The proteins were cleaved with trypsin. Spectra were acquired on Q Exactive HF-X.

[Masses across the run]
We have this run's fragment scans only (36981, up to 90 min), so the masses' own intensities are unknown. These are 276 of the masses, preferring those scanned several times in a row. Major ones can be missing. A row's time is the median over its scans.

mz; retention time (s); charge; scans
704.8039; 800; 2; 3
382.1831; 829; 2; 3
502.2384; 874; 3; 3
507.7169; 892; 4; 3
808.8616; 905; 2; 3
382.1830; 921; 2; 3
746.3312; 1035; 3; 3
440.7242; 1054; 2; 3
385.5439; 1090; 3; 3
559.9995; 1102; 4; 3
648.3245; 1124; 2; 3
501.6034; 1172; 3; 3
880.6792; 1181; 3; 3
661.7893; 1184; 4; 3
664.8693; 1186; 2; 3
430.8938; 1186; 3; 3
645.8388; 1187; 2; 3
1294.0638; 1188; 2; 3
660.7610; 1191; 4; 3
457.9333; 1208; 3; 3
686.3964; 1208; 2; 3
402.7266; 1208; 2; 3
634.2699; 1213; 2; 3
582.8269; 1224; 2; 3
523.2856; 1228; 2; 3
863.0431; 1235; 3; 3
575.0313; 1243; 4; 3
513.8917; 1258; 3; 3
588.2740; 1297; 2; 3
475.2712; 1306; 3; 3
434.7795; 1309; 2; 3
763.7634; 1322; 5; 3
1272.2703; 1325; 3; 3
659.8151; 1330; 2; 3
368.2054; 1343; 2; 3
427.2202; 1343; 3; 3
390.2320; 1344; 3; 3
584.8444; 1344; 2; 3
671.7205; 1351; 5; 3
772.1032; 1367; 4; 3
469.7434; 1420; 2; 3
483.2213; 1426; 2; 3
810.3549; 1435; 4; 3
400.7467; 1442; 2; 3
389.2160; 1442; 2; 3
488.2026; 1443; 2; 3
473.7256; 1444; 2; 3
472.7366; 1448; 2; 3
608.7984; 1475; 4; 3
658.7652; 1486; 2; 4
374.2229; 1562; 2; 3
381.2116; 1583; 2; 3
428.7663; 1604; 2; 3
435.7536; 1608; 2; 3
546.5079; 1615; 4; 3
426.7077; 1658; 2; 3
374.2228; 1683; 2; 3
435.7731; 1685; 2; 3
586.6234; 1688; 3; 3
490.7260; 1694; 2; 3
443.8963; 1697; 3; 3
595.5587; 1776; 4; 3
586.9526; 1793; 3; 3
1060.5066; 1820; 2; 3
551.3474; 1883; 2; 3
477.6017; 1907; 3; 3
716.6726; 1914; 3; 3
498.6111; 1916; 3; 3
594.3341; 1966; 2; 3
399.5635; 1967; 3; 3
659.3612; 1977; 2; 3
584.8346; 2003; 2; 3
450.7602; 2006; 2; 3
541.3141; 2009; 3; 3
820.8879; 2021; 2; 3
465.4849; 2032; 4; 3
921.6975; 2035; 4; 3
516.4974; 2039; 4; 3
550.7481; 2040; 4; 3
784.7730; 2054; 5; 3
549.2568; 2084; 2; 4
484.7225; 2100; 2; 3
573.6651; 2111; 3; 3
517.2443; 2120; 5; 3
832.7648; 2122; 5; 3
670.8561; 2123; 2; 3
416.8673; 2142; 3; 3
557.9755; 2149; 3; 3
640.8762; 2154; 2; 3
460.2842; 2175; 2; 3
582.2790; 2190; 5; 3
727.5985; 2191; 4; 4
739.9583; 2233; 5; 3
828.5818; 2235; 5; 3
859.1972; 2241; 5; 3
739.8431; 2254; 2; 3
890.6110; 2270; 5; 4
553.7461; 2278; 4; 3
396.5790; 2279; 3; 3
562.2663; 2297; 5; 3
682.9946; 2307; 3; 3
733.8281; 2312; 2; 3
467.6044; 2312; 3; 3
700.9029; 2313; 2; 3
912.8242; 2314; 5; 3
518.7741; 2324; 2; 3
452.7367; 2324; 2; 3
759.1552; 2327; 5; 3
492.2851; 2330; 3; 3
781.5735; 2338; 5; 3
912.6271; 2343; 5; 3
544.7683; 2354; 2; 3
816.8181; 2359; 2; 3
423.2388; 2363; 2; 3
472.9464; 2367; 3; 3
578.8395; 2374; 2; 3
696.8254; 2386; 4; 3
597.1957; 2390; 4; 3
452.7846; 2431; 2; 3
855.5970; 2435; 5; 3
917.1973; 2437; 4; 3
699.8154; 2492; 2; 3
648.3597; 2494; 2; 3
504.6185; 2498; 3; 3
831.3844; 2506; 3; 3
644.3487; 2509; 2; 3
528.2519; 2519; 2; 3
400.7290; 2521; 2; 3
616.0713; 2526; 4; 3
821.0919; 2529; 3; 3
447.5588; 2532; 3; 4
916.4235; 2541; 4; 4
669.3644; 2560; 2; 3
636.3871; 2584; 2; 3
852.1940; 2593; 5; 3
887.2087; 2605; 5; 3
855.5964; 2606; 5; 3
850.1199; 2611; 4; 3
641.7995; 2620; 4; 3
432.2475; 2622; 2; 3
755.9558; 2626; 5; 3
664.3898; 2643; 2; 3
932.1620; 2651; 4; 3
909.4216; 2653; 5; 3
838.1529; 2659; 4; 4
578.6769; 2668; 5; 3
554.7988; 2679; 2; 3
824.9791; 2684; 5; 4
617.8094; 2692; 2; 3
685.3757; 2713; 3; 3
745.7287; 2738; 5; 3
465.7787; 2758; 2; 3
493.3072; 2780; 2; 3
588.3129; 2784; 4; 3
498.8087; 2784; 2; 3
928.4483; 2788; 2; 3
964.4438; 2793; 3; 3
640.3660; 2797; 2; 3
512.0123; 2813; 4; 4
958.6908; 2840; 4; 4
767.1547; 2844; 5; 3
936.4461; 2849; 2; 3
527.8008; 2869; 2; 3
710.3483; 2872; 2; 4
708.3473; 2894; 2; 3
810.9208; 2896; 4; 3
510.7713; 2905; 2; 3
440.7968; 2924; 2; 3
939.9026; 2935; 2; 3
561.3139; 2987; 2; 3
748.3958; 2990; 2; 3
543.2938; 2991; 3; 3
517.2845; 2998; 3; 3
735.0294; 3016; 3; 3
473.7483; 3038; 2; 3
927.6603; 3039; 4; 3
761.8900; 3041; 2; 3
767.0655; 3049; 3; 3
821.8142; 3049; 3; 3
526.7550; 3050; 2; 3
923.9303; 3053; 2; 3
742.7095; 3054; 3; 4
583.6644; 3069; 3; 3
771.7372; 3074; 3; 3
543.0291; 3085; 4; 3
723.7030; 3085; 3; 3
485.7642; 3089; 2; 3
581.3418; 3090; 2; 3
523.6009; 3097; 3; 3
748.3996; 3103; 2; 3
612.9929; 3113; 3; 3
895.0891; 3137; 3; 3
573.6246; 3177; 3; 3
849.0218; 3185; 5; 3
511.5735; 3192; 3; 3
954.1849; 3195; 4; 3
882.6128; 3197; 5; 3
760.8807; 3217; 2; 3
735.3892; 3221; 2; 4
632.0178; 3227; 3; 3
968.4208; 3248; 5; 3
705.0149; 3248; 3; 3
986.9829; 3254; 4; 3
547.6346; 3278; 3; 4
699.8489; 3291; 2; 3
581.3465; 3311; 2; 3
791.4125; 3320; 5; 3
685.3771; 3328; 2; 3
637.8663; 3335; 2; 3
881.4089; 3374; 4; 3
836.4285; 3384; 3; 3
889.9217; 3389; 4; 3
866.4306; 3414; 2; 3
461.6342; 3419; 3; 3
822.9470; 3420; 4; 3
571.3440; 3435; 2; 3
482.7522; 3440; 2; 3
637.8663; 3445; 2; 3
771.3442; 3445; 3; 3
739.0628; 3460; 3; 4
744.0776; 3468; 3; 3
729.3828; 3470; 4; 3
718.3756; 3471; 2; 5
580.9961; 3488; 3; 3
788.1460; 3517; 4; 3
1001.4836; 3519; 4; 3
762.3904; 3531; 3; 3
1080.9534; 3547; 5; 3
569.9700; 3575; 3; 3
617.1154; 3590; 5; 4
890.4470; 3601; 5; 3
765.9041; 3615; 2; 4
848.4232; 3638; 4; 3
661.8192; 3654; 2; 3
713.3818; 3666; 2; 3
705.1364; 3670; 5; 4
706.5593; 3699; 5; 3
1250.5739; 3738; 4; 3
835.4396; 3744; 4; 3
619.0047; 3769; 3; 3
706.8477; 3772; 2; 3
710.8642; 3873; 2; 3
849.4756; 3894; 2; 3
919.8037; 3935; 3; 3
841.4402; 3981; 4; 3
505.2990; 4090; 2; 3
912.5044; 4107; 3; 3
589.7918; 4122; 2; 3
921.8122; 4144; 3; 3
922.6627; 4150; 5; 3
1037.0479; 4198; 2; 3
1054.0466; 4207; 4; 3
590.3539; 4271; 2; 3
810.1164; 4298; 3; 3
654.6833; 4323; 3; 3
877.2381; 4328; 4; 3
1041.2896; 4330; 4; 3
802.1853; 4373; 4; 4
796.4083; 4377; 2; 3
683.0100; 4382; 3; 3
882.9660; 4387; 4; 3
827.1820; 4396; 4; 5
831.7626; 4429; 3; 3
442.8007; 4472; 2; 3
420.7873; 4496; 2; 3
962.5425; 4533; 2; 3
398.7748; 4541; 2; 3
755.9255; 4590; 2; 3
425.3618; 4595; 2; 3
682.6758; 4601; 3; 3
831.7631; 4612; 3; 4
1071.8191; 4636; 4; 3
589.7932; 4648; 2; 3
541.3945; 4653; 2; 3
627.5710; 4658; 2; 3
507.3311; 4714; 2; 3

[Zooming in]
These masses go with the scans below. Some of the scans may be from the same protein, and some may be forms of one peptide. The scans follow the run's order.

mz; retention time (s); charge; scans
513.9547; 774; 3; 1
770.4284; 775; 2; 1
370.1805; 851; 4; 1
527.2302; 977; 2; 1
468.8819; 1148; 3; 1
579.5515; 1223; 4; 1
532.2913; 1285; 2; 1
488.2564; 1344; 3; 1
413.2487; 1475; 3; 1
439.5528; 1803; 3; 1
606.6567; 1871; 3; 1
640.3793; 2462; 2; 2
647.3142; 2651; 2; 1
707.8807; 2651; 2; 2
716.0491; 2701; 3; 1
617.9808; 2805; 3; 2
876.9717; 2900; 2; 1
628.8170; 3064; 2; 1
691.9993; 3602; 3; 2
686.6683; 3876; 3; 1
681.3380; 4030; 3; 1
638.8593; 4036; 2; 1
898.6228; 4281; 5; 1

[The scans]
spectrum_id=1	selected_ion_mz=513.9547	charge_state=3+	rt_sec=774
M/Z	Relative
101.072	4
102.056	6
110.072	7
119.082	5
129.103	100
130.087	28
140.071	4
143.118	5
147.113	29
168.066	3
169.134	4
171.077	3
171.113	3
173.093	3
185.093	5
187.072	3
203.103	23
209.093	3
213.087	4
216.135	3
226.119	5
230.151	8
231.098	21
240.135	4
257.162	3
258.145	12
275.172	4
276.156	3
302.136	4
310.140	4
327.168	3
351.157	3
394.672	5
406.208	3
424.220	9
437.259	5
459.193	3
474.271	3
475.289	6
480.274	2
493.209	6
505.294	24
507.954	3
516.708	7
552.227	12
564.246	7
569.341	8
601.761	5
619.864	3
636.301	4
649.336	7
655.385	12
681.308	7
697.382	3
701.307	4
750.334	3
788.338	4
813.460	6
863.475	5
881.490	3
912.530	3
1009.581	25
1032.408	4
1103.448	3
Ions assigned:
147.113	y1
258.145	y5^2
813.460	y8
912.530	y9
1009.581	y10
505.294	y10^2
569.341	y11^2
619.864	y12^2
655.385	y13^2
437.259	y13^3
480.274	y14^3
231.098	b2
302.136	b3
697.382	b14^2
129.103	y1-H2O
130.087	y1-NH3
213.087	b2-H2O
203.103	a2
507.954	parent-H2O^3
143.118	int. VA-CO
171.113	int. VA
173.093	int. AT
230.151	int. TK
102.056	imm. E
ID: TEATKPVAARPEAAK
ID confidence: 99%
Other candidates: none found

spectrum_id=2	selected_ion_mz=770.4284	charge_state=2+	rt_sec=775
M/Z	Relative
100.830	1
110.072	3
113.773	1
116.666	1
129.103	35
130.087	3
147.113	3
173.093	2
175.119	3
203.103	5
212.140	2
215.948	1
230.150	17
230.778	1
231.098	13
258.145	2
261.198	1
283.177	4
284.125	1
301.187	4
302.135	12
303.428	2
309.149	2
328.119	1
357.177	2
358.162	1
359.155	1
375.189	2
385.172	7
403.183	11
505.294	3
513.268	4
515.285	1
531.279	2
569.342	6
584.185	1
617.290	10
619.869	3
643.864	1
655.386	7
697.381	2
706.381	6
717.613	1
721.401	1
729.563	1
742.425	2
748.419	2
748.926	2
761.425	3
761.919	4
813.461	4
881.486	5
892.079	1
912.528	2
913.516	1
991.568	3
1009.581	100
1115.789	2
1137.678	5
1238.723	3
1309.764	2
The same neutral mass as scan 1, at another charge and at about the same time. The peaks in common include scan 1's y1, y8, y9, y10, y10^2, y11^2, y12^2 and y13^2.
Ions assigned:
147.113	y1
515.285	y5
742.425	y7
813.461	y8
912.528	y9
1009.581	y10
505.294	y10^2
1137.678	y11
569.342	y11^2
1238.723	y12
619.869	y12^2
1309.764	y13
655.386	y13^2
231.098	b2
302.135	b3
403.183	b4
531.279	b5
697.381	b14^2
129.103	y1-H2O
130.087	y1-NH3
991.568	y10-H2O
284.125	b3-H2O
385.172	b4-H2O
513.268	b5-H2O
203.103	a2
375.189	a4
761.425	parent-H2O^2
761.919	parent-NH3^2
173.093	int. AT
212.140	int. TK-H2O
230.150	int. TK
283.177	int. ATK-H2O
301.187	int. ATK
ID: TEATKPVAARPEAAK
ID confidence: 99%
Other candidates: none found

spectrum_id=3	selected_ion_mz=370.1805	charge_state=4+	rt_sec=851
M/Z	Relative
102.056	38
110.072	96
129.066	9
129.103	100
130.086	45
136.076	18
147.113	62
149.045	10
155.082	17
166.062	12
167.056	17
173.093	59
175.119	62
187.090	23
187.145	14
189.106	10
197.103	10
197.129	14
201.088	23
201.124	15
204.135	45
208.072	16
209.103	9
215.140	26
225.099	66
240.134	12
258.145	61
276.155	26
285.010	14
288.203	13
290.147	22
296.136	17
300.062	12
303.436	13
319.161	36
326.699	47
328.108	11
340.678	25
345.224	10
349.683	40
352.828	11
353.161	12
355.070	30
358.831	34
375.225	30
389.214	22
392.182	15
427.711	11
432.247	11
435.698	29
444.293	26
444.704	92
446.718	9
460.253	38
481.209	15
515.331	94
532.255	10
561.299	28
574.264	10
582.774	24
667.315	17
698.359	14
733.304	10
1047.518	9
Ions assigned:
147.113	y1
204.135	y2
319.161	y3
432.247	y4
446.718	y8^2
532.255	y10^2
582.774	y11^2
201.088	b2
129.103	y1-H2O
130.086	y1-NH3
574.264	y11-NH3^2
173.093	a2
102.056	imm. E
110.072	imm. H
ID: AEITGNHDAHLN(+0.98)GK
ID confidence: 99%
Other candidates: none found

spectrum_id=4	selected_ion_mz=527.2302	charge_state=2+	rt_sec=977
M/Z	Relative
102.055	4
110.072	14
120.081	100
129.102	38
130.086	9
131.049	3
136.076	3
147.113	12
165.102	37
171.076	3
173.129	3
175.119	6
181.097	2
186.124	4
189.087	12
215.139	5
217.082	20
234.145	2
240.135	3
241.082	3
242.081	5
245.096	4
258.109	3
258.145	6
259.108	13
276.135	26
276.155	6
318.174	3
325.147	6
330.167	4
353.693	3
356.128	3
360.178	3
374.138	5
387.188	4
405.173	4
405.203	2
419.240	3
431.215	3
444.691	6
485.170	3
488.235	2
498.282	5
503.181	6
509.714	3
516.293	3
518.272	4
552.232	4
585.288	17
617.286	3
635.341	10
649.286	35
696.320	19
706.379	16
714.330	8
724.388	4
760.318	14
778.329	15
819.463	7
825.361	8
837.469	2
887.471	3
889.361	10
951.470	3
Ions assigned:
147.113	y1
276.155	y2
405.203	y3
552.232	y4
649.286	y5
325.147	y5^2
778.329	y6
276.135	b2
405.173	b3
129.102	y1-H2O
130.086	y1-NH3
258.145	y2-H2O
387.188	y3-H2O
488.235	y4-CH4SO
585.288	y5-CH4SO
714.330	y6-CH4SO
760.318	y6-H2O
889.361	y7-NH3
444.691	y7-H2O^2
259.108	b2-NH3
245.096	int. PM(+15.99)
258.109	int. QE
356.128	int. EPM(+15.99)-H2O
374.138	int. EPM(+15.99)
503.181	int. EPM(+15.99)E
102.055	imm. E
120.081	imm. F
ID: FQEPM(+15.99)EEK
ID confidence: 98%
Other candidates: none found

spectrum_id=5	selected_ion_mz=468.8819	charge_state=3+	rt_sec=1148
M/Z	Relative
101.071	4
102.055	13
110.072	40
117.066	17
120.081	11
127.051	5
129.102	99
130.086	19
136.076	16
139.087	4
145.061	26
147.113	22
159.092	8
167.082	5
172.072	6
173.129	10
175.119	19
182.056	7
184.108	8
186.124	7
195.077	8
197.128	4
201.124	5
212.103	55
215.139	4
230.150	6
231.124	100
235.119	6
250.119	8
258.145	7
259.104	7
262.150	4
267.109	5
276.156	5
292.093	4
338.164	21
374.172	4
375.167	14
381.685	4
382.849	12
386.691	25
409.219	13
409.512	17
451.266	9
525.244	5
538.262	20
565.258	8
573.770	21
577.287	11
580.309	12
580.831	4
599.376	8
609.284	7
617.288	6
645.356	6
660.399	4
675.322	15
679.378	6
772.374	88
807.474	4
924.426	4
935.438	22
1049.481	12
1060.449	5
Ions assigned:
175.119	y1
262.150	y2
409.219	y3
538.262	y4
675.322	y5
338.164	y5^2
772.374	y6
386.691	y6^2
935.438	y7
1049.481	y8
525.244	y8^2
573.770	y9^2
382.849	y9^3
145.061	b2
259.104	b3
565.258	y9-NH3^2
127.051	b2-H2O
117.066	a2
172.072	int. GN
184.108	int. NP-CO
212.103	int. NP
235.119	int. PH
267.109	int. HE
375.167	int. PNY
102.055	imm. E
110.072	imm. H
120.081	imm. F
136.076	imm. Y
ID: SGNPNYPHEFSR
ID confidence: 99%
Other candidates: none found

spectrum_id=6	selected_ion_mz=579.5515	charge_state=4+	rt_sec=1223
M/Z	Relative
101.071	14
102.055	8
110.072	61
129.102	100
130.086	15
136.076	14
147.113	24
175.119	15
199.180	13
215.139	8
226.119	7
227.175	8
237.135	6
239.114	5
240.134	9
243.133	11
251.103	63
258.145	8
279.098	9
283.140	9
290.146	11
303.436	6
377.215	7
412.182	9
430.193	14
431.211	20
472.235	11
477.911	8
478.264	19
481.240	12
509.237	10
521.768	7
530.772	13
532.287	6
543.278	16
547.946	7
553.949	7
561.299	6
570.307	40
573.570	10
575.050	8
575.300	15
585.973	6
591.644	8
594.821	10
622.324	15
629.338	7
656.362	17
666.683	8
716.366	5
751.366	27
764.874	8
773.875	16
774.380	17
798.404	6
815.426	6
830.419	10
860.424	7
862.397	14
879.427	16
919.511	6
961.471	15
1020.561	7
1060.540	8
Ions assigned:
175.119	y1
377.215	y3
478.264	y4
716.366	y6
860.424	y8
961.471	y9
481.240	y9^2
1060.540	y10
530.772	y10^2
594.821	y11^2
477.911	y13^3
773.875	y14^2
830.419	y15^2
553.949	y15^3
591.644	y16^3
629.338	y17^3
430.193	b4
543.278	b5
656.362	b6
561.299	y5-H2O
472.235	y9-H2O^2
521.768	y10-H2O^2
764.874	y14-H2O^2
283.140	b3-H2O
412.182	b4-H2O
575.050	parent-H2O^4
575.300	parent-NH3^4
102.055	imm. E
110.072	imm. H
774.380	y14^2 isotope
ID: GDKELLIDNEKVTSGHTTTTR
ID confidence: 99%
Other candidates: none found

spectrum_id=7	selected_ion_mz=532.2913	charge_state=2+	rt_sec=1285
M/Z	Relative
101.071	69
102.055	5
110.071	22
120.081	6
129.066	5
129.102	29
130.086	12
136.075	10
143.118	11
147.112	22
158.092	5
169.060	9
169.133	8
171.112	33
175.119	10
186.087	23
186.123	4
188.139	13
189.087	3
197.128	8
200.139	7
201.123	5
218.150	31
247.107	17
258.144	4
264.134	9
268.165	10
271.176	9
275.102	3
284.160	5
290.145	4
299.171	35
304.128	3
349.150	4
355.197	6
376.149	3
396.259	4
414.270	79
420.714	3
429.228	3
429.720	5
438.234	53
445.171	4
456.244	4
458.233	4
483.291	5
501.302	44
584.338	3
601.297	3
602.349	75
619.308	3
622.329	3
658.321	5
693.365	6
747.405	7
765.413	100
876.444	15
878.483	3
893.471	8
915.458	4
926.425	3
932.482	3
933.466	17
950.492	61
Ions assigned:
147.112	y1
218.150	y2
414.270	y4
501.302	y5
602.349	y6
765.413	y7
893.471	y8
950.492	y9
171.112	b2
299.171	b3
129.102	y1-H2O
130.086	y1-NH3
200.139	y2-H2O
201.123	y2-NH3
396.259	y4-H2O
483.291	y5-H2O
584.338	y6-H2O
747.405	y7-H2O
876.444	y8-NH3
438.234	y8-H2O^2
932.482	y9-H2O
933.466	y9-NH3
143.118	a2
271.176	a3
158.092	int. GQ-CO
169.133	int. PV-CO
186.087	int. GQ
189.087	int. TS
197.128	int. PV
268.165	int. PVA
284.160	int. SPV
349.150	int. GQY
355.197	int. SPVA
101.071	imm. Q
136.075	imm. Y
ID: LGQYTSPVAK
ID confidence: 99%
Other candidates: none found

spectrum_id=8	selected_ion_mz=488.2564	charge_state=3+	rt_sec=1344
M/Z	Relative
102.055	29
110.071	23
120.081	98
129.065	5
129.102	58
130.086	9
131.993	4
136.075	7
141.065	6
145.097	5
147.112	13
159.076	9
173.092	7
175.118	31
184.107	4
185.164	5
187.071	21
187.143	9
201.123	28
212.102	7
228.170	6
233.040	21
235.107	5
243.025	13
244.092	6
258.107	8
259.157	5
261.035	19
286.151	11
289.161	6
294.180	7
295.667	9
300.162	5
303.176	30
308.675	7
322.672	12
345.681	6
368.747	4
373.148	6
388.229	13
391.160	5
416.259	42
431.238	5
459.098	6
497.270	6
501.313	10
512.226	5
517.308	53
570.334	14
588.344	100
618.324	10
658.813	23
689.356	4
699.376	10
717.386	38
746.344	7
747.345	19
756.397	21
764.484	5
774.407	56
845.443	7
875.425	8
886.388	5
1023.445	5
Ions assigned:
175.118	y1
303.176	y2
416.259	y3
517.308	y4
259.157	y4^2
588.344	y5
717.386	y6
774.407	y7
845.443	y8
228.170	b2
618.324	b5
689.356	b6
875.425	b8
286.151	y2-NH3
570.334	y5-H2O
699.376	y6-H2O
756.397	y7-H2O
129.065	int. AG
145.097	int. AT-CO
159.076	int. GE-CO
173.092	int. AT
187.071	int. GE
244.092	int. EN
258.107	int. AGE
373.148	int. ENF-H2O
391.160	int. ENF
102.055	imm. E
120.081	imm. F
ID: VKENFAGEATLQR
ID confidence: 90%
Other candidates: none found

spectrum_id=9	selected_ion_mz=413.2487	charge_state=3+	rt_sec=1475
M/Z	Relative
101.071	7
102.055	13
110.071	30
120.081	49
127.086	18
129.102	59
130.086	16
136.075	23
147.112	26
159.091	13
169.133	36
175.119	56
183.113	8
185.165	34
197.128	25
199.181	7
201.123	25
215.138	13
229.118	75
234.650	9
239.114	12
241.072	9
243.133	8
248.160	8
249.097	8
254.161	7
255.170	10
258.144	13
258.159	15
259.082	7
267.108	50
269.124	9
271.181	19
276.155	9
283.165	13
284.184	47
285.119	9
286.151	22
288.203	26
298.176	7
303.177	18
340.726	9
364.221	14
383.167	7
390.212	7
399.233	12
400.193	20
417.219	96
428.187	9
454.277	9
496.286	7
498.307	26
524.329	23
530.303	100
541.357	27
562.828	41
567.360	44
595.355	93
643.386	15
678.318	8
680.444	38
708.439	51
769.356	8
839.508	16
Ions assigned:
175.119	y1
303.177	y2
417.219	y3
530.303	y4
643.386	y5
839.508	y7
498.307	y8^2
562.828	y9^2
243.133	b2
399.233	b3
496.286	b4
595.355	b5
708.439	b6
286.151	y2-NH3
400.193	y3-NH3
215.138	a2
567.360	a5
680.444	a6
101.071	imm. Q
102.055	imm. E
ID: LERPVILNQR
ID confidence: 99%
Other candidates: none found

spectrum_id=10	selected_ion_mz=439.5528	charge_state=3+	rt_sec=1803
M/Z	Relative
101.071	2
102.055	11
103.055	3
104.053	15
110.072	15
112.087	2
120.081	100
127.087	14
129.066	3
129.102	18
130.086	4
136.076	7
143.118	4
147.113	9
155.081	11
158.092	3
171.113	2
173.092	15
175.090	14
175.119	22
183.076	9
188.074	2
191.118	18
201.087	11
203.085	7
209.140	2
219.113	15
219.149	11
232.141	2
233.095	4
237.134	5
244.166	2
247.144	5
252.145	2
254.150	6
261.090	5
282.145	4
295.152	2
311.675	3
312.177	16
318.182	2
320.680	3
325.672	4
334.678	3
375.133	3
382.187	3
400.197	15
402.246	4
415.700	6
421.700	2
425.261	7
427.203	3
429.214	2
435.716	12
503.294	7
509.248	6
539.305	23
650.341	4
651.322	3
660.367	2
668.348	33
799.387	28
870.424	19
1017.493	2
Ions assigned:
175.119	y1
312.177	y2
425.261	y3
539.305	y4
668.348	y5
334.678	y5^2
799.387	y6
400.197	y6^2
870.424	y7
435.716	y7^2
1017.493	y8
509.248	y8^2
201.087	b2
158.092	y1-NH3
295.152	y2-NH3
650.341	y5-H2O
651.322	y5-NH3
325.672	y5-H2O^2
427.203	y7-NH3^2
183.076	b2-H2O
282.145	b3-H2O
429.214	b4-H2O
102.055	a1
173.092	a2
143.118	int. AV-CO
171.113	int. AV
175.090	int. AM-CO
191.118	int. FA-CO
203.085	int. AM
219.113	int. FA
219.149	int. VF-CO
233.095	int. ME-CO
247.144	int. VF
261.090	int. ME
318.182	int. AVF
375.133	int. MEN
104.053	imm. M
110.072	imm. H
112.087	imm. R-NH3
120.081	imm. F
ID: EAVFAMENIHR
ID confidence: 99%
Other candidates: none found

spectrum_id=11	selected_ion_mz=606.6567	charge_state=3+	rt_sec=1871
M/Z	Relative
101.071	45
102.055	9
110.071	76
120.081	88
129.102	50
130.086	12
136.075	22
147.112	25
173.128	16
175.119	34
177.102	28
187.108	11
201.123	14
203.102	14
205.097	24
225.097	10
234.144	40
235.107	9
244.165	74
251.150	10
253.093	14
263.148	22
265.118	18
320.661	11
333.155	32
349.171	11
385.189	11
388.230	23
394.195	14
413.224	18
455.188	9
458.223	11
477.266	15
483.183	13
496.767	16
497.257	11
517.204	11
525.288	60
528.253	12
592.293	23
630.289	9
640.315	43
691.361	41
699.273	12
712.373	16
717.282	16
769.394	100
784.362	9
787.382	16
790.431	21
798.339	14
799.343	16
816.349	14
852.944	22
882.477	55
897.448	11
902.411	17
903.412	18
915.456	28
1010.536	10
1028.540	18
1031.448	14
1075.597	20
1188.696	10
Ions assigned:
147.112	y1
234.144	y2
349.171	y3
477.266	y4
592.293	y5
691.361	y6
790.431	y7
1075.597	y10
852.944	y15^2
201.123	b2
630.289	b5
915.456	b8
1028.540	b9
129.102	y1-H2O
130.086	y1-NH3
897.448	b8-H2O
1010.536	b9-H2O
173.128	a2
458.223	int. VDKD
517.204	int. SEYH
102.055	imm. E
110.071	imm. H
136.075	imm. Y
ID: ISEYHLTALVVDKDSK
ID confidence: 99%
Other candidates: none found

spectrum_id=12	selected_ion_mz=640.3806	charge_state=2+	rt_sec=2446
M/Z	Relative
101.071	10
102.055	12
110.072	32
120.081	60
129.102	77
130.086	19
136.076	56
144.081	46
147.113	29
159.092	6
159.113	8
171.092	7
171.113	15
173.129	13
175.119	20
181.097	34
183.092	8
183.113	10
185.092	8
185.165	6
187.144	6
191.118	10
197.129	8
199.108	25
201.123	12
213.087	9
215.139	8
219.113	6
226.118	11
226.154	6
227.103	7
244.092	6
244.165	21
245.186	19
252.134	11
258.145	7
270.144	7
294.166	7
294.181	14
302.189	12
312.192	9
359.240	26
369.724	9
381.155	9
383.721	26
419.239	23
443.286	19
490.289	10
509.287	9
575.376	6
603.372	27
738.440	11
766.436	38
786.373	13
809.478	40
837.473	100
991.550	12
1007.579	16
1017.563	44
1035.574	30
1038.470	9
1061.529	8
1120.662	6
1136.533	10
Ions assigned:
245.186	y2
443.286	y4
294.166	b2
490.289	b4
603.372	b5
302.189	b5^2
766.436	b6
383.721	b6^2
837.473	b7
419.239	b7^2
1035.574	b9
1017.563	b9-H2O
509.287	b9-H2O^2
575.376	a5
738.440	a6
809.478	a7
1007.579	a9
252.134	int. APT-H2O
270.144	int. APT
294.181	int. PTI-H2O
312.192	int. PTI
110.072	imm. H
136.076	imm. Y
ID: RHPVLYAPTIL
ID confidence: 99%
Other candidates: none found

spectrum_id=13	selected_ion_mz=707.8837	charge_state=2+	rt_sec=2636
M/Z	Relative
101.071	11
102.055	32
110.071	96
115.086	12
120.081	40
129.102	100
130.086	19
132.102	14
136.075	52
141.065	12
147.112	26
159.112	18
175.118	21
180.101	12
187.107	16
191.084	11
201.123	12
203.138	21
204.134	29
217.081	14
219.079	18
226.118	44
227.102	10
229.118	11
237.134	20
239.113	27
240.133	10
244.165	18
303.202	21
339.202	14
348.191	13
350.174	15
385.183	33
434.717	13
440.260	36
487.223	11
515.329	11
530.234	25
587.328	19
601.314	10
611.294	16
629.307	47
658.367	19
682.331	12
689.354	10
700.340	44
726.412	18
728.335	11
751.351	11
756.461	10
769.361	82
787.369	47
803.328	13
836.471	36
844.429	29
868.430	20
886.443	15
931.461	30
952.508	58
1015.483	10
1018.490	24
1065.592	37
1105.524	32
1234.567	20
Ions assigned:
132.102	y1
203.138	y2
350.174	y3
689.354	y6
726.412	b7
952.508	b9
1065.592	b10
101.071	imm. Q
102.055	imm. E
ID: KAPQLTSPELM(+15.99)AL
ID confidence: 80%
Other candidates: none found

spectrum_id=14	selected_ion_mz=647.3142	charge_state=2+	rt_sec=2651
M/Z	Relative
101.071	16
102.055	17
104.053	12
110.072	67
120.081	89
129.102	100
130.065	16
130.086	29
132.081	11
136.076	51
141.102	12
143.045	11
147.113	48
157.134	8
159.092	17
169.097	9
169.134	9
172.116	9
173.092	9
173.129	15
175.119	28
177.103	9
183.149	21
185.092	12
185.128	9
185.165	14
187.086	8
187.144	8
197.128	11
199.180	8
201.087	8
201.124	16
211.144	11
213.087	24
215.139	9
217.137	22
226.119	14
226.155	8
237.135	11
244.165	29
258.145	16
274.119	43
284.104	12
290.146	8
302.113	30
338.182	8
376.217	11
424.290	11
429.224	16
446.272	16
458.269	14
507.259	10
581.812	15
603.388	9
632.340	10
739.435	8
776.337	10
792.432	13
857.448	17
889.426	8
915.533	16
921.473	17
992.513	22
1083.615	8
Ions assigned:
147.113	y1
376.217	y3
507.259	y4
792.432	y7
921.473	y8
992.513	y9
302.113	b2
129.102	y1-H2O
130.086	y1-NH3
258.145	y2-NH3
284.104	b2-H2O
274.119	a2
101.071	imm. Q
102.055	imm. E
104.053	imm. M
159.092	imm. W
ID: DWAEATLMTQK
ID confidence: 99%
Other candidates: none found

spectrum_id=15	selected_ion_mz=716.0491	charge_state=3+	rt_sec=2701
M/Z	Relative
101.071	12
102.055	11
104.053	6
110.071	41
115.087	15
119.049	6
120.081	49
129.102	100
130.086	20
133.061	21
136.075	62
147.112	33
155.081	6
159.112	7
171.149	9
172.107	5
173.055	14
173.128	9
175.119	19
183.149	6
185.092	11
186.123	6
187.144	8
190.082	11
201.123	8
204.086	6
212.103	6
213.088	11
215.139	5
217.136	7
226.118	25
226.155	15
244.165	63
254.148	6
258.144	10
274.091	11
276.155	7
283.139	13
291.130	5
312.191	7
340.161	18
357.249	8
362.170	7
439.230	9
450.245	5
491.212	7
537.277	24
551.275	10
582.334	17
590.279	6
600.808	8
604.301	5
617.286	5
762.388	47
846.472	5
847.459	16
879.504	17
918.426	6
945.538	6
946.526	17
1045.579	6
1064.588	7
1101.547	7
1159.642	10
Ions assigned:
147.112	y1
244.165	y2
357.249	y3
847.459	y7
946.526	y8
1159.642	y10
450.245	b4
537.277	b5
762.388	b7
1101.547	b10
551.275	b10^2
600.808	b11^2
129.102	y1-H2O
130.086	y1-NH3
226.155	y2-H2O
171.149	a2
340.161	int. PQN
362.170	int. VFD
439.230	int. PQNV
491.212	int. FDVQ(+0.98)
101.071	imm. Q
110.071	imm. H
120.081	imm. F
ID: VVNHSPQPQNVVFDVQ(+0.98)IPK
ID confidence: 90%
Other candidates: none found

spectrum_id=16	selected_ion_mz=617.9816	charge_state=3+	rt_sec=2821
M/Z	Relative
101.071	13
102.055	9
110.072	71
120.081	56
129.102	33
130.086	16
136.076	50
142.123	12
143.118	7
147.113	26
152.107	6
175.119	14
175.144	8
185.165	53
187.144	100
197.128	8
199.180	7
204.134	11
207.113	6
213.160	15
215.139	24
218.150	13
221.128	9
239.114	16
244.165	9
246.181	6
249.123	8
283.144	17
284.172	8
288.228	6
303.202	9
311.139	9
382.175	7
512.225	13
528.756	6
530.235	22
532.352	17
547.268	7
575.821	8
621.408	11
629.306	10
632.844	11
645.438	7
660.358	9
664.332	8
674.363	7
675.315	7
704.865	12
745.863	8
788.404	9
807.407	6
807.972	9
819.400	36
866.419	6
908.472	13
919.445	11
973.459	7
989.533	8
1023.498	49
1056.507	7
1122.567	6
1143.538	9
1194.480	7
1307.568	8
Ions assigned:
147.113	y1
284.172	y2
675.315	y5
788.404	y6
919.445	y7
1056.507	y8
528.756	y8^2
1143.538	y9
664.332	y11^2
745.863	y12^2
819.400	y13^2
215.139	b2
129.102	y1-H2O
130.086	y1-NH3
197.128	b2-H2O
187.144	a2
221.128	int. TF-CO
249.123	int. TF
283.144	int. FY-CO
311.139	int. FY
382.175	int. FYA
110.072	imm. H
120.081	imm. F
136.076	imm. Y
ID: LTFYALSHMINNYHK
ID confidence: 99%
Other candidates: none found

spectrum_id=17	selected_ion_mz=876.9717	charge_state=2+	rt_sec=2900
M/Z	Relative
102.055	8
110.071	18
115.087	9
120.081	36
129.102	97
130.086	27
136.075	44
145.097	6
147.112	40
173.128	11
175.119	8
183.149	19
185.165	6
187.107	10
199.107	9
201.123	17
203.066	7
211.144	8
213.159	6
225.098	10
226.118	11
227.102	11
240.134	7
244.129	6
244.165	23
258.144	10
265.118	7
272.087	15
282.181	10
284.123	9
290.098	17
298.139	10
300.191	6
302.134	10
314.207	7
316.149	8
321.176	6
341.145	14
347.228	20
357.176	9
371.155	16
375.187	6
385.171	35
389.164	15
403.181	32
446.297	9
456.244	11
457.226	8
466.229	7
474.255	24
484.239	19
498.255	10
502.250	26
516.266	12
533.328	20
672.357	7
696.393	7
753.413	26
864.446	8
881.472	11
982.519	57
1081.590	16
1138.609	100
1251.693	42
Ions assigned:
147.112	y1
347.228	y3
446.297	y4
533.328	y5
696.393	y6
753.413	y7
881.472	y8
982.519	y9
1081.590	y10
1138.609	y11
1251.693	y12
187.107	b2
302.134	b3
389.164	b4
502.250	b5
672.357	b7
129.102	y1-H2O
130.086	y1-NH3
864.446	y8-NH3
284.123	b3-H2O
371.155	b4-H2O
484.239	b5-H2O
474.255	a5
173.128	int. SL-CO
201.123	int. SL
203.066	int. SD
240.134	int. GVT-H2O
258.144	int. GVT
272.087	int. SDS-H2O
282.181	int. VTV-H2O
290.098	int. SDS
298.139	int. DSL-H2O
300.191	int. VTV
314.207	int. SLI
316.149	int. DSL
403.181	int. SDSL
136.075	imm. Y
ID: VSDSLIGVTQGYSVTVK
ID confidence: 99%
Other candidates: none found

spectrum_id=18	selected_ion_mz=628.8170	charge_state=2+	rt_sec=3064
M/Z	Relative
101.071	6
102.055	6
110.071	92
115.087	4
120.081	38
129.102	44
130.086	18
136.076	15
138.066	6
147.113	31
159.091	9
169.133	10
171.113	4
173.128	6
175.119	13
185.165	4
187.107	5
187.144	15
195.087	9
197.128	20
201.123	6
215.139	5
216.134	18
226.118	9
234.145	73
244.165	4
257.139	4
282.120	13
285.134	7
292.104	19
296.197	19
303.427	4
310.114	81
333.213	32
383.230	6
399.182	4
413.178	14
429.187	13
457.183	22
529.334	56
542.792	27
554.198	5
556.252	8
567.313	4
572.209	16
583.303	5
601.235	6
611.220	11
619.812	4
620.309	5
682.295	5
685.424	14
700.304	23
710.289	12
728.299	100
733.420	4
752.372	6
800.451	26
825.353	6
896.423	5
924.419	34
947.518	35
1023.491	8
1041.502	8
Ions assigned:
147.113	y1
234.145	y2
333.213	y3
529.334	y5
685.424	y7
800.451	y8
947.518	y9
542.792	y10^2
310.114	b3
457.183	b4
572.209	b5
728.299	b7
825.353	b8
413.178	b8^2
924.419	b9
1023.491	b10
129.102	y1-H2O
130.086	y1-NH3
216.134	y2-H2O
292.104	b3-H2O
554.198	b5-H2O
611.220	b6-H2O
710.289	b7-H2O
282.120	a3
429.187	a4
700.304	a7
896.423	a9
619.812	parent-H2O^2
620.309	parent-NH3^2
169.133	int. VP-CO
187.107	int. VS
195.087	int. GH
197.128	int. VP
257.139	int. HF-CO
285.134	int. HF
296.197	int. VPV
383.230	int. PVVS
110.071	imm. H
120.081	imm. F
ID: DGHFDGVPVVSK
ID confidence: 99%
Other candidates: none found

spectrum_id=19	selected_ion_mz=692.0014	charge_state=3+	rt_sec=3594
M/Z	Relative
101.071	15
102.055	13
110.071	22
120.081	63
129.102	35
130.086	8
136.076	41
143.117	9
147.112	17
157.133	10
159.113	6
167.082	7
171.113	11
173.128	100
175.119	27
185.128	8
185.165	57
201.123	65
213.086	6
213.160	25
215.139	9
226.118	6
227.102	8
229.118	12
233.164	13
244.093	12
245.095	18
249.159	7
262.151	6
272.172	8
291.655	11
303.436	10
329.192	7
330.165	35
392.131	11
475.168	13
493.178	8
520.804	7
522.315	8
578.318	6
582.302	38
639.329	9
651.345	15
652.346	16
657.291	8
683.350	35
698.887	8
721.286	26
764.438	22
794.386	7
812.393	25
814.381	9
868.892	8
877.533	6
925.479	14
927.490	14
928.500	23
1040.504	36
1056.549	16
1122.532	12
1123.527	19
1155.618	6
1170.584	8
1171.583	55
Ions assigned:
175.119	y1
582.302	y4
291.655	y4^2
683.350	y5
812.393	y6
925.479	y7
1040.504	y8
201.123	b2
330.165	b3
794.386	y6-H2O
814.381	y13-H2O^2
173.128	a2
215.139	int. TL
229.118	int. VE
245.095	int. PM(+15.99)
392.131	int. PM(+15.99)M(+15.99)
493.178	int. PM(+15.99)M(+15.99)T
721.286	int. PM(+15.99)M(+15.99)TLD
102.055	imm. E
120.081	imm. F
136.076	imm. Y
ID: TVEVPM(+15.99)M(+15.99)TLDLETPYFR
ID confidence: 99%
Other candidates: none found

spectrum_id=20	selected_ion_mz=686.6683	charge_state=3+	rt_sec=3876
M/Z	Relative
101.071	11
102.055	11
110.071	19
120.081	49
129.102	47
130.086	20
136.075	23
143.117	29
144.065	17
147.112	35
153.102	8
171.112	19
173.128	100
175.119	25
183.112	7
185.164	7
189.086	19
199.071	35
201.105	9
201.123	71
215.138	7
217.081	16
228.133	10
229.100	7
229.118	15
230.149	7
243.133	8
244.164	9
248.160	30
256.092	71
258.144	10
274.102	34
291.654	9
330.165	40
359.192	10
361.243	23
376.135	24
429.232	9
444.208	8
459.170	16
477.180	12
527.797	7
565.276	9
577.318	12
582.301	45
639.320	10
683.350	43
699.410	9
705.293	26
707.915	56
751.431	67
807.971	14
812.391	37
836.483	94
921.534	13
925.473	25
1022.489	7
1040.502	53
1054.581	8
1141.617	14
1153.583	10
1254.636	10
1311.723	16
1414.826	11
Compared with scan 19, the neutral mass is about 16.00 Da lighter. Recurring here: that scan's b3, y1, y4, y4^2, y5, y6, y7 and y8.
Ions assigned:
175.119	y1
582.301	y4
291.654	y4^2
683.350	y5
812.391	y6
925.473	y7
1040.502	y8
1153.583	y9
1254.636	y10
201.123	b2
330.165	b3
429.232	b4
565.276	y4-NH3
1022.489	y8-H2O
183.112	b2-H2O
639.320	b6-H2O
173.128	a2
376.135	int. PMM(+15.99)
477.180	int. PMM(+15.99)T
705.293	int. PMM(+15.99)TLD
102.055	imm. E
120.081	imm. F
136.075	imm. Y
ID: TVEVPMM(+15.99)TLDLETPYFR
ID confidence: 60%
Other candidates: TVEVPM(+15.99)MTLDLETPYFR, probability 40%
Same sequence; the site is what is uncertain.

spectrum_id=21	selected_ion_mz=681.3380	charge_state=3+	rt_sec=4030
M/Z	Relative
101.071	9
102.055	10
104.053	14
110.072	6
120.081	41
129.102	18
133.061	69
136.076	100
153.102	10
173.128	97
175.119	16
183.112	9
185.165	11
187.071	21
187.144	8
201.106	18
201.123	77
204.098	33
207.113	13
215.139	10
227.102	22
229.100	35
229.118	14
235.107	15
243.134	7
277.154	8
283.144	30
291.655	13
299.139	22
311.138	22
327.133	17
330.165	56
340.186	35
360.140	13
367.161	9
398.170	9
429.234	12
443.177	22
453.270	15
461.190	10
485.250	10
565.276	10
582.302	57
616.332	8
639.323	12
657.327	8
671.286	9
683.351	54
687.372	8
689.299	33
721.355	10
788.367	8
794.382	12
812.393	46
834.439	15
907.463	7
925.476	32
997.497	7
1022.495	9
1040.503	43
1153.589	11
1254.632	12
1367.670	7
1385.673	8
Compared with scan 19, this peptide measures about 31.99 Da lighter. Shared peaks include that scan's b3, y1, y4, y4^2, y5, y6, y7 and y8.
Ions assigned:
175.119	y1
485.250	y3
582.302	y4
291.655	y4^2
683.351	y5
812.393	y6
925.476	y7
1040.503	y8
1153.589	y9
1254.632	y10
1385.673	y11
201.123	b2
330.165	b3
429.234	b4
657.327	b6
788.367	b7
565.276	y4-NH3
283.144	y4-NH3^2
794.382	y6-H2O
907.463	y7-H2O
1022.495	y8-H2O
1367.670	y11-H2O
183.112	b2-H2O
173.128	a2
187.144	int. TL-CO
201.106	int. PM-CO
215.139	int. TL
229.100	int. PM
229.118	int. VE
243.134	int. LE
311.138	int. YF
360.140	int. PMM
461.190	int. PMMT
689.299	int. PMMTLD
102.055	imm. E
104.053	imm. M
120.081	imm. F
136.076	imm. Y
ID: TVEVPMMTLDLETPYFR
ID confidence: 99%
Other candidates: none found

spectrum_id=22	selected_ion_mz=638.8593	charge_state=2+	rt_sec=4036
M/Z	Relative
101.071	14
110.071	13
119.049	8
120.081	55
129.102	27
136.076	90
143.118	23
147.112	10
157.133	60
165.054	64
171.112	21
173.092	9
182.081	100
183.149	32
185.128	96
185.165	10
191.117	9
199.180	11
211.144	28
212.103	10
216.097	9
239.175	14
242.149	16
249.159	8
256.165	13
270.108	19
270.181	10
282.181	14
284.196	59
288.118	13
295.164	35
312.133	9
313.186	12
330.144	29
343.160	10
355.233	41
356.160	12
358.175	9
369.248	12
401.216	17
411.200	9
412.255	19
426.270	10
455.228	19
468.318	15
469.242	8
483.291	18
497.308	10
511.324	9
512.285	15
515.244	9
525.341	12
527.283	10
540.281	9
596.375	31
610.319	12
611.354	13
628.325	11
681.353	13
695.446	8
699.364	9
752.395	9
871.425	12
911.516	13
Ions assigned:
182.081	y1
295.164	y2
681.353	y6
185.128	b2
284.196	b3
355.233	b4
468.318	b5
525.341	b6
596.375	b7
695.446	b8
911.516	b10
157.133	a2
143.118	int. VA-CO
171.112	int. VA
173.092	int. TA
242.149	int. ALG
270.108	int. DTA-H2O
288.118	int. DTA
313.186	int. ALGA
343.160	int. GAVD
136.076	imm. Y
ID: ALVALGAVDTALY
ID confidence: 99%
Other candidates: none found

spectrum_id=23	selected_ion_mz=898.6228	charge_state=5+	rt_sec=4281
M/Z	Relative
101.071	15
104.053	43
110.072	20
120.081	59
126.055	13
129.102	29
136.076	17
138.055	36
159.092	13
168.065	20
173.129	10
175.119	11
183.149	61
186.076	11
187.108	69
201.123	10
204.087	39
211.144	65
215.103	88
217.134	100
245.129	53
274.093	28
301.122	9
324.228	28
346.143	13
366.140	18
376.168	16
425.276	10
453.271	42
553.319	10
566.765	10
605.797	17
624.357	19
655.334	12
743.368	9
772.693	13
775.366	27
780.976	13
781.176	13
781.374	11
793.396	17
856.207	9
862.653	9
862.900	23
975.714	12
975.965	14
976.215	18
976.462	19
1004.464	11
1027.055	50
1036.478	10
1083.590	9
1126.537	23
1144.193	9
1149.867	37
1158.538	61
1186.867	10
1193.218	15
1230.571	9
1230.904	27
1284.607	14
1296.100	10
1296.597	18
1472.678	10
Ions assigned:
175.119	y1
553.319	y4
624.357	y5
1284.607	y11
775.366	y13^2
1036.478	y17^2
1158.538	y19^2
772.693	y19^3
1296.100	y21^2
1149.867	y28^3
1230.571	y30^3
215.103	b2
346.143	b3
743.368	y13-CH4SO^2
1126.537	y19-CH4SO^2
187.108	a2
324.228	int. PLL
376.168	int. MPF
453.271	int. PLLE
101.071	imm. Q
104.053	imm. M
110.072	imm. H
120.081	imm. F
136.076	imm. Y
1230.904	y30^3 isotope
1296.597	y21^2 isotope
ID: N(+0.98)VMPFPLLEPFNFHDVFQPFYDMIHQAQQAM(+15.99)DAHLQR
ID confidence: 90%
Other candidates: none found

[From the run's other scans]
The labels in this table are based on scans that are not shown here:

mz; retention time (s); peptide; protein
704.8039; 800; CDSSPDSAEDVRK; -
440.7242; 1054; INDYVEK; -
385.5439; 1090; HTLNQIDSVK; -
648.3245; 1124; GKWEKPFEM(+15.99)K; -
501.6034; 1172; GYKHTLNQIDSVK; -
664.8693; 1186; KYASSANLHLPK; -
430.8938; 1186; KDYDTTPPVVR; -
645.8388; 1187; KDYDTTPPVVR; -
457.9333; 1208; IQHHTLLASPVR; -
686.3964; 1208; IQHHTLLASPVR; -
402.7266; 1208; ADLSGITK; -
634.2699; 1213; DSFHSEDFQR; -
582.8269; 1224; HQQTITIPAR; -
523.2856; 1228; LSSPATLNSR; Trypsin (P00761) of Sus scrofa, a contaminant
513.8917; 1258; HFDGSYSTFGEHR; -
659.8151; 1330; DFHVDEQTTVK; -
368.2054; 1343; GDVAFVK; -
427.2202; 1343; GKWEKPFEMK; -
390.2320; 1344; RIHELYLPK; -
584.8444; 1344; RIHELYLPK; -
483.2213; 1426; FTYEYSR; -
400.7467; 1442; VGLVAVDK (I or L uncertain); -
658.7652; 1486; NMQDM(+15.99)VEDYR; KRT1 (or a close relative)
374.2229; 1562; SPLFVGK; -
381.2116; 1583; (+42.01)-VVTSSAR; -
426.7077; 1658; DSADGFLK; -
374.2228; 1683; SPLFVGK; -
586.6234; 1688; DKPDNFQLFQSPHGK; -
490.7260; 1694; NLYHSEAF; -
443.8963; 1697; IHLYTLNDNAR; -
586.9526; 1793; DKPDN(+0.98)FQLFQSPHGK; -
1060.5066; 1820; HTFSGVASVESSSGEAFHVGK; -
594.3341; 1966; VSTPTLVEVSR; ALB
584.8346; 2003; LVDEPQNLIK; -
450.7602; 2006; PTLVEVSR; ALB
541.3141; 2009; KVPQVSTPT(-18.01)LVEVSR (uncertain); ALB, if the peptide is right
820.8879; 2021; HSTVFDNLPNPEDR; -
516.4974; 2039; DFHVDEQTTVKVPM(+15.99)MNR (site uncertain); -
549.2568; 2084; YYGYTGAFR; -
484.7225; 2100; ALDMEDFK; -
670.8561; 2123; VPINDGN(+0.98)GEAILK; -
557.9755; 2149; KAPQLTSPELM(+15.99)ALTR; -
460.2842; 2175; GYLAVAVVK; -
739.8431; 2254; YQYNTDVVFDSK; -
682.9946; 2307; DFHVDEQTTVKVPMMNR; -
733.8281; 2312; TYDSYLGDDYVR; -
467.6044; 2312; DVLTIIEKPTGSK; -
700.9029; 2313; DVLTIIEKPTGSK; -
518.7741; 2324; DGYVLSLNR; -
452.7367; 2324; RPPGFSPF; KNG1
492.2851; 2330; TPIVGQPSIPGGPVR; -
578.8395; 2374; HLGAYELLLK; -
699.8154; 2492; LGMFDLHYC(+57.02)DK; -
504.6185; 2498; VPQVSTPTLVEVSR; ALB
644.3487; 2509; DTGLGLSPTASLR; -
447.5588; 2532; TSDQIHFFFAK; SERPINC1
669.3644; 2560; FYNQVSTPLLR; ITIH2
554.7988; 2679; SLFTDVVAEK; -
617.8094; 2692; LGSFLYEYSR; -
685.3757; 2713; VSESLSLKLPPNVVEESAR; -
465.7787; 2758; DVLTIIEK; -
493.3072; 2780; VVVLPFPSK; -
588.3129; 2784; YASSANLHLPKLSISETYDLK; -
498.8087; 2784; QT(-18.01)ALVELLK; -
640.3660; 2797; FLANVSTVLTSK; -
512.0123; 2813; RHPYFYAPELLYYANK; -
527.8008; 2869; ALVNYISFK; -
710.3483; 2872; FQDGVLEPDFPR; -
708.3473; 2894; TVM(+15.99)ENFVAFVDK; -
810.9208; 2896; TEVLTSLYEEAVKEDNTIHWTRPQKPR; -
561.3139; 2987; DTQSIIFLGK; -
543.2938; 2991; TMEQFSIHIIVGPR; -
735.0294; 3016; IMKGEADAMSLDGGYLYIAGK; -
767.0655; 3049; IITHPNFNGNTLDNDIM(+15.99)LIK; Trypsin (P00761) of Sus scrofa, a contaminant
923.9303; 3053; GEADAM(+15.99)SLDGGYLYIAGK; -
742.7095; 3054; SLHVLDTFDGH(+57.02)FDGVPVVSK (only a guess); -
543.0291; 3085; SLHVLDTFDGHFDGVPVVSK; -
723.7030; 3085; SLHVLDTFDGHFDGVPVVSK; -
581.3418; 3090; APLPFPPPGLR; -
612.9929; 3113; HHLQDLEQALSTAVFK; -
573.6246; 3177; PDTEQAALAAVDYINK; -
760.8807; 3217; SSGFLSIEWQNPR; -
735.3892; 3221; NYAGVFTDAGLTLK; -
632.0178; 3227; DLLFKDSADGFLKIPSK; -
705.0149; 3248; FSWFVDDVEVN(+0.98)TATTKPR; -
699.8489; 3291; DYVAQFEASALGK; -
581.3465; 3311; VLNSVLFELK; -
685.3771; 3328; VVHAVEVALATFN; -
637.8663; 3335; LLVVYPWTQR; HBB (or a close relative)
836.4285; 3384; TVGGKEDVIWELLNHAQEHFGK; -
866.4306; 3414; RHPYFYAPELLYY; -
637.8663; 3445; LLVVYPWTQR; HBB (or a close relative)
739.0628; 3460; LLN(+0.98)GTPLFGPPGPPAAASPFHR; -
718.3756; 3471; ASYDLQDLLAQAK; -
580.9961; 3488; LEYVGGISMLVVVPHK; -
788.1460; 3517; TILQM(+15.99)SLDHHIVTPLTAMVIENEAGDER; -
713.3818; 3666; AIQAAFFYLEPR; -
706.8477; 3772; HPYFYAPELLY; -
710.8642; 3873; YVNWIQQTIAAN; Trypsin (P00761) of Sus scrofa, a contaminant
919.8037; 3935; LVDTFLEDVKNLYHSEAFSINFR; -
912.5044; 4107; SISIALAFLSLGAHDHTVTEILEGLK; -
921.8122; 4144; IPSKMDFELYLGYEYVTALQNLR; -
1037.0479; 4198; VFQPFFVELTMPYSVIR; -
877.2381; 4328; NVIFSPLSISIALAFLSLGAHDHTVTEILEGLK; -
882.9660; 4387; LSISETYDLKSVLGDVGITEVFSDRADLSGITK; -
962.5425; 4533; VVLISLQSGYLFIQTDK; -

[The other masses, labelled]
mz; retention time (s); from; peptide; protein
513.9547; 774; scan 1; TEATKPVAARPEAAK; -
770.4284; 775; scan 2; TEATKPVAARPEAAK; -
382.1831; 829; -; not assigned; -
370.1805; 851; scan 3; AEITGNHDAHLN(+0.98)GK; -
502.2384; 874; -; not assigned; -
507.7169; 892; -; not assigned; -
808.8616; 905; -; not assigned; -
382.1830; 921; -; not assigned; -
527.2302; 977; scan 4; FQEPM(+15.99)EEK; -
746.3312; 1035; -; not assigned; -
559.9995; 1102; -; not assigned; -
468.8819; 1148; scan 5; SGNPNYPHEFSR; -
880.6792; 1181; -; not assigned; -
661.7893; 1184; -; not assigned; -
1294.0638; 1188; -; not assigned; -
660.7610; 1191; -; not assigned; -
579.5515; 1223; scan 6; GDKELLIDNEKVTSGHTTTTR; -
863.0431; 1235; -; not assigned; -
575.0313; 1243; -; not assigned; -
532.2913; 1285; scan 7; LGQYTSPVAK; -
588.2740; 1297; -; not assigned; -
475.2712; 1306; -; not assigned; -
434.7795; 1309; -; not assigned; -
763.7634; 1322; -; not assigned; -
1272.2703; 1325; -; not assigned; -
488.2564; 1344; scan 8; VKENFAGEATLQR; APOB
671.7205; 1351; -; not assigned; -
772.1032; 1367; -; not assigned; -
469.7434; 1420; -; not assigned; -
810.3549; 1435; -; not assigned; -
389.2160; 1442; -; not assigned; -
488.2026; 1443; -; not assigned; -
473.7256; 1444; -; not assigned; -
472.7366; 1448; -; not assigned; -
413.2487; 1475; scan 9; LERPVILNQR; -
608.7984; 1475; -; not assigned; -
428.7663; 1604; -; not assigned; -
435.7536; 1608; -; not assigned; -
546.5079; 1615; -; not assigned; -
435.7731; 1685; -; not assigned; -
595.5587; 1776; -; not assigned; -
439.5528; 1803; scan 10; EAVFAMENIHR; -
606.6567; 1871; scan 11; ISEYHLTALVVDKDSK; -
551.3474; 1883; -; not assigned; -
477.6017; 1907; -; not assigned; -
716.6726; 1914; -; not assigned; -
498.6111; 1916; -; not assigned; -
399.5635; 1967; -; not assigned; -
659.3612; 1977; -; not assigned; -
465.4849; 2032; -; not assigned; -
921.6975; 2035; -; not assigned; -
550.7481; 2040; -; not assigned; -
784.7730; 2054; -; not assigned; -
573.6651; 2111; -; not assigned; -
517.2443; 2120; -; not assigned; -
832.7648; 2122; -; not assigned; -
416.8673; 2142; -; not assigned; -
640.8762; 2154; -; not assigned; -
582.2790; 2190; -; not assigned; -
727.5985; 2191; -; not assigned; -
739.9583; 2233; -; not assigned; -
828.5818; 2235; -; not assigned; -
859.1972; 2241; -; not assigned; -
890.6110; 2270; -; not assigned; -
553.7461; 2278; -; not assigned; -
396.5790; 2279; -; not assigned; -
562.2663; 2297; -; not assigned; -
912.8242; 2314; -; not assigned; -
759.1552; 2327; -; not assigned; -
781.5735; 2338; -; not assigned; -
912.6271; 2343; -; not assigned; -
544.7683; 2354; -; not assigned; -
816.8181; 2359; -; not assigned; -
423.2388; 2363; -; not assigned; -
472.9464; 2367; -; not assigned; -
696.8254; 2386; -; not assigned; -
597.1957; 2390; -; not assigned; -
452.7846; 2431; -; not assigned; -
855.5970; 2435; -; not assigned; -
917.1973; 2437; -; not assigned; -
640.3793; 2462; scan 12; RHPVLYAPTIL; -
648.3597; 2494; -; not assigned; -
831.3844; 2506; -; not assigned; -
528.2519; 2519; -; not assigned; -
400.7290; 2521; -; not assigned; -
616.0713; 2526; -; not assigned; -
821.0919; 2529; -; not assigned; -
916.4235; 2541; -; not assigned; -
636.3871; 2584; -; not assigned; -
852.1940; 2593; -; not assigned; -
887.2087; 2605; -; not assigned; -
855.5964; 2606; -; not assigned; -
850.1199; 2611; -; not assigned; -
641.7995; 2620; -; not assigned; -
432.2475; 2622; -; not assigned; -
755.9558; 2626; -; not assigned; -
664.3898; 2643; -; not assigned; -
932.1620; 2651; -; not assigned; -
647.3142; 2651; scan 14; DWAEATLMTQK; -
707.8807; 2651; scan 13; KAPQLTSPELM(+15.99)AL (uncertain); -
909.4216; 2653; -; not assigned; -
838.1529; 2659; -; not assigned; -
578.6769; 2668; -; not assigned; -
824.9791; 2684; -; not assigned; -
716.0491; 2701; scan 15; VVNHSPQPQNVVFDVQ(+0.98)IPK; -
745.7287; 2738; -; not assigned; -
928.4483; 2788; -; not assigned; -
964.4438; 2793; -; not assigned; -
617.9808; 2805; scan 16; LTFYALSHMINNYHK; -
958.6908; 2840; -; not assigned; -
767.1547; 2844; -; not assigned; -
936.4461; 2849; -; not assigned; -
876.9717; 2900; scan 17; VSDSLIGVTQGYSVTVK; -
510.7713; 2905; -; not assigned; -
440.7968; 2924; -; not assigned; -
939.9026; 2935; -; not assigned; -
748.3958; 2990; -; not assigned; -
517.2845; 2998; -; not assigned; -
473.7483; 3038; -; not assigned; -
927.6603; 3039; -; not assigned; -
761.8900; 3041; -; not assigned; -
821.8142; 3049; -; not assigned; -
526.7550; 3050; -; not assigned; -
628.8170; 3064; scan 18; DGHFDGVPVVSK; -
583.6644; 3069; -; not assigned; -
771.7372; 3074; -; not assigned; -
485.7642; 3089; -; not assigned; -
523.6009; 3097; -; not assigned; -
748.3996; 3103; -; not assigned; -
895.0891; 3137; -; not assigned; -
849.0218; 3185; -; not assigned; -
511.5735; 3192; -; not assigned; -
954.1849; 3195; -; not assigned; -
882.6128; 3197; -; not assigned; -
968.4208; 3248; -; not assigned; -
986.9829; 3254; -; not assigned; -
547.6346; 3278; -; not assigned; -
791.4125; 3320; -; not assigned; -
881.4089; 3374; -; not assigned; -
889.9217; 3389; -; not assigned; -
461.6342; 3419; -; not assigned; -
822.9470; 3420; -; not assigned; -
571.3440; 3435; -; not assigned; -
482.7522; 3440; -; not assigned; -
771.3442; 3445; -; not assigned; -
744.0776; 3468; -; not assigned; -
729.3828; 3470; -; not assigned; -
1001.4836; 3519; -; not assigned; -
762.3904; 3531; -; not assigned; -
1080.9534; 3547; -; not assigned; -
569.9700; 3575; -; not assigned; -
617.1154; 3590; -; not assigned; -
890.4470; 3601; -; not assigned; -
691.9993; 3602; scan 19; TVEVPM(+15.99)M(+15.99)TLDLETPYFR; -
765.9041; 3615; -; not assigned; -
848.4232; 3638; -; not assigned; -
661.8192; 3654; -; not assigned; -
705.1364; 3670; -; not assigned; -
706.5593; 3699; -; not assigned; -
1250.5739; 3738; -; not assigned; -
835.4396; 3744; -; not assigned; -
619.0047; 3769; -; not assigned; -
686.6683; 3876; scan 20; TVEVPMM(+15.99)TLDLETPYFR (site uncertain); -
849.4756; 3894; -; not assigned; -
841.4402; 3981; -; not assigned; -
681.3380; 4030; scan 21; TVEVPMMTLDLETPYFR; -
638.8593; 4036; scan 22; ALVALGAVDTALY; -
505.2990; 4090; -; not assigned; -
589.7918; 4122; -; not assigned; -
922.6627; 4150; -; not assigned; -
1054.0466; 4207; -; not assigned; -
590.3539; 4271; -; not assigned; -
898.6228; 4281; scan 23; N(+0.98)VMPFPLLEPFNFHDVFQPFYDMIHQAQQAM(+15.99)DAHLQR; -
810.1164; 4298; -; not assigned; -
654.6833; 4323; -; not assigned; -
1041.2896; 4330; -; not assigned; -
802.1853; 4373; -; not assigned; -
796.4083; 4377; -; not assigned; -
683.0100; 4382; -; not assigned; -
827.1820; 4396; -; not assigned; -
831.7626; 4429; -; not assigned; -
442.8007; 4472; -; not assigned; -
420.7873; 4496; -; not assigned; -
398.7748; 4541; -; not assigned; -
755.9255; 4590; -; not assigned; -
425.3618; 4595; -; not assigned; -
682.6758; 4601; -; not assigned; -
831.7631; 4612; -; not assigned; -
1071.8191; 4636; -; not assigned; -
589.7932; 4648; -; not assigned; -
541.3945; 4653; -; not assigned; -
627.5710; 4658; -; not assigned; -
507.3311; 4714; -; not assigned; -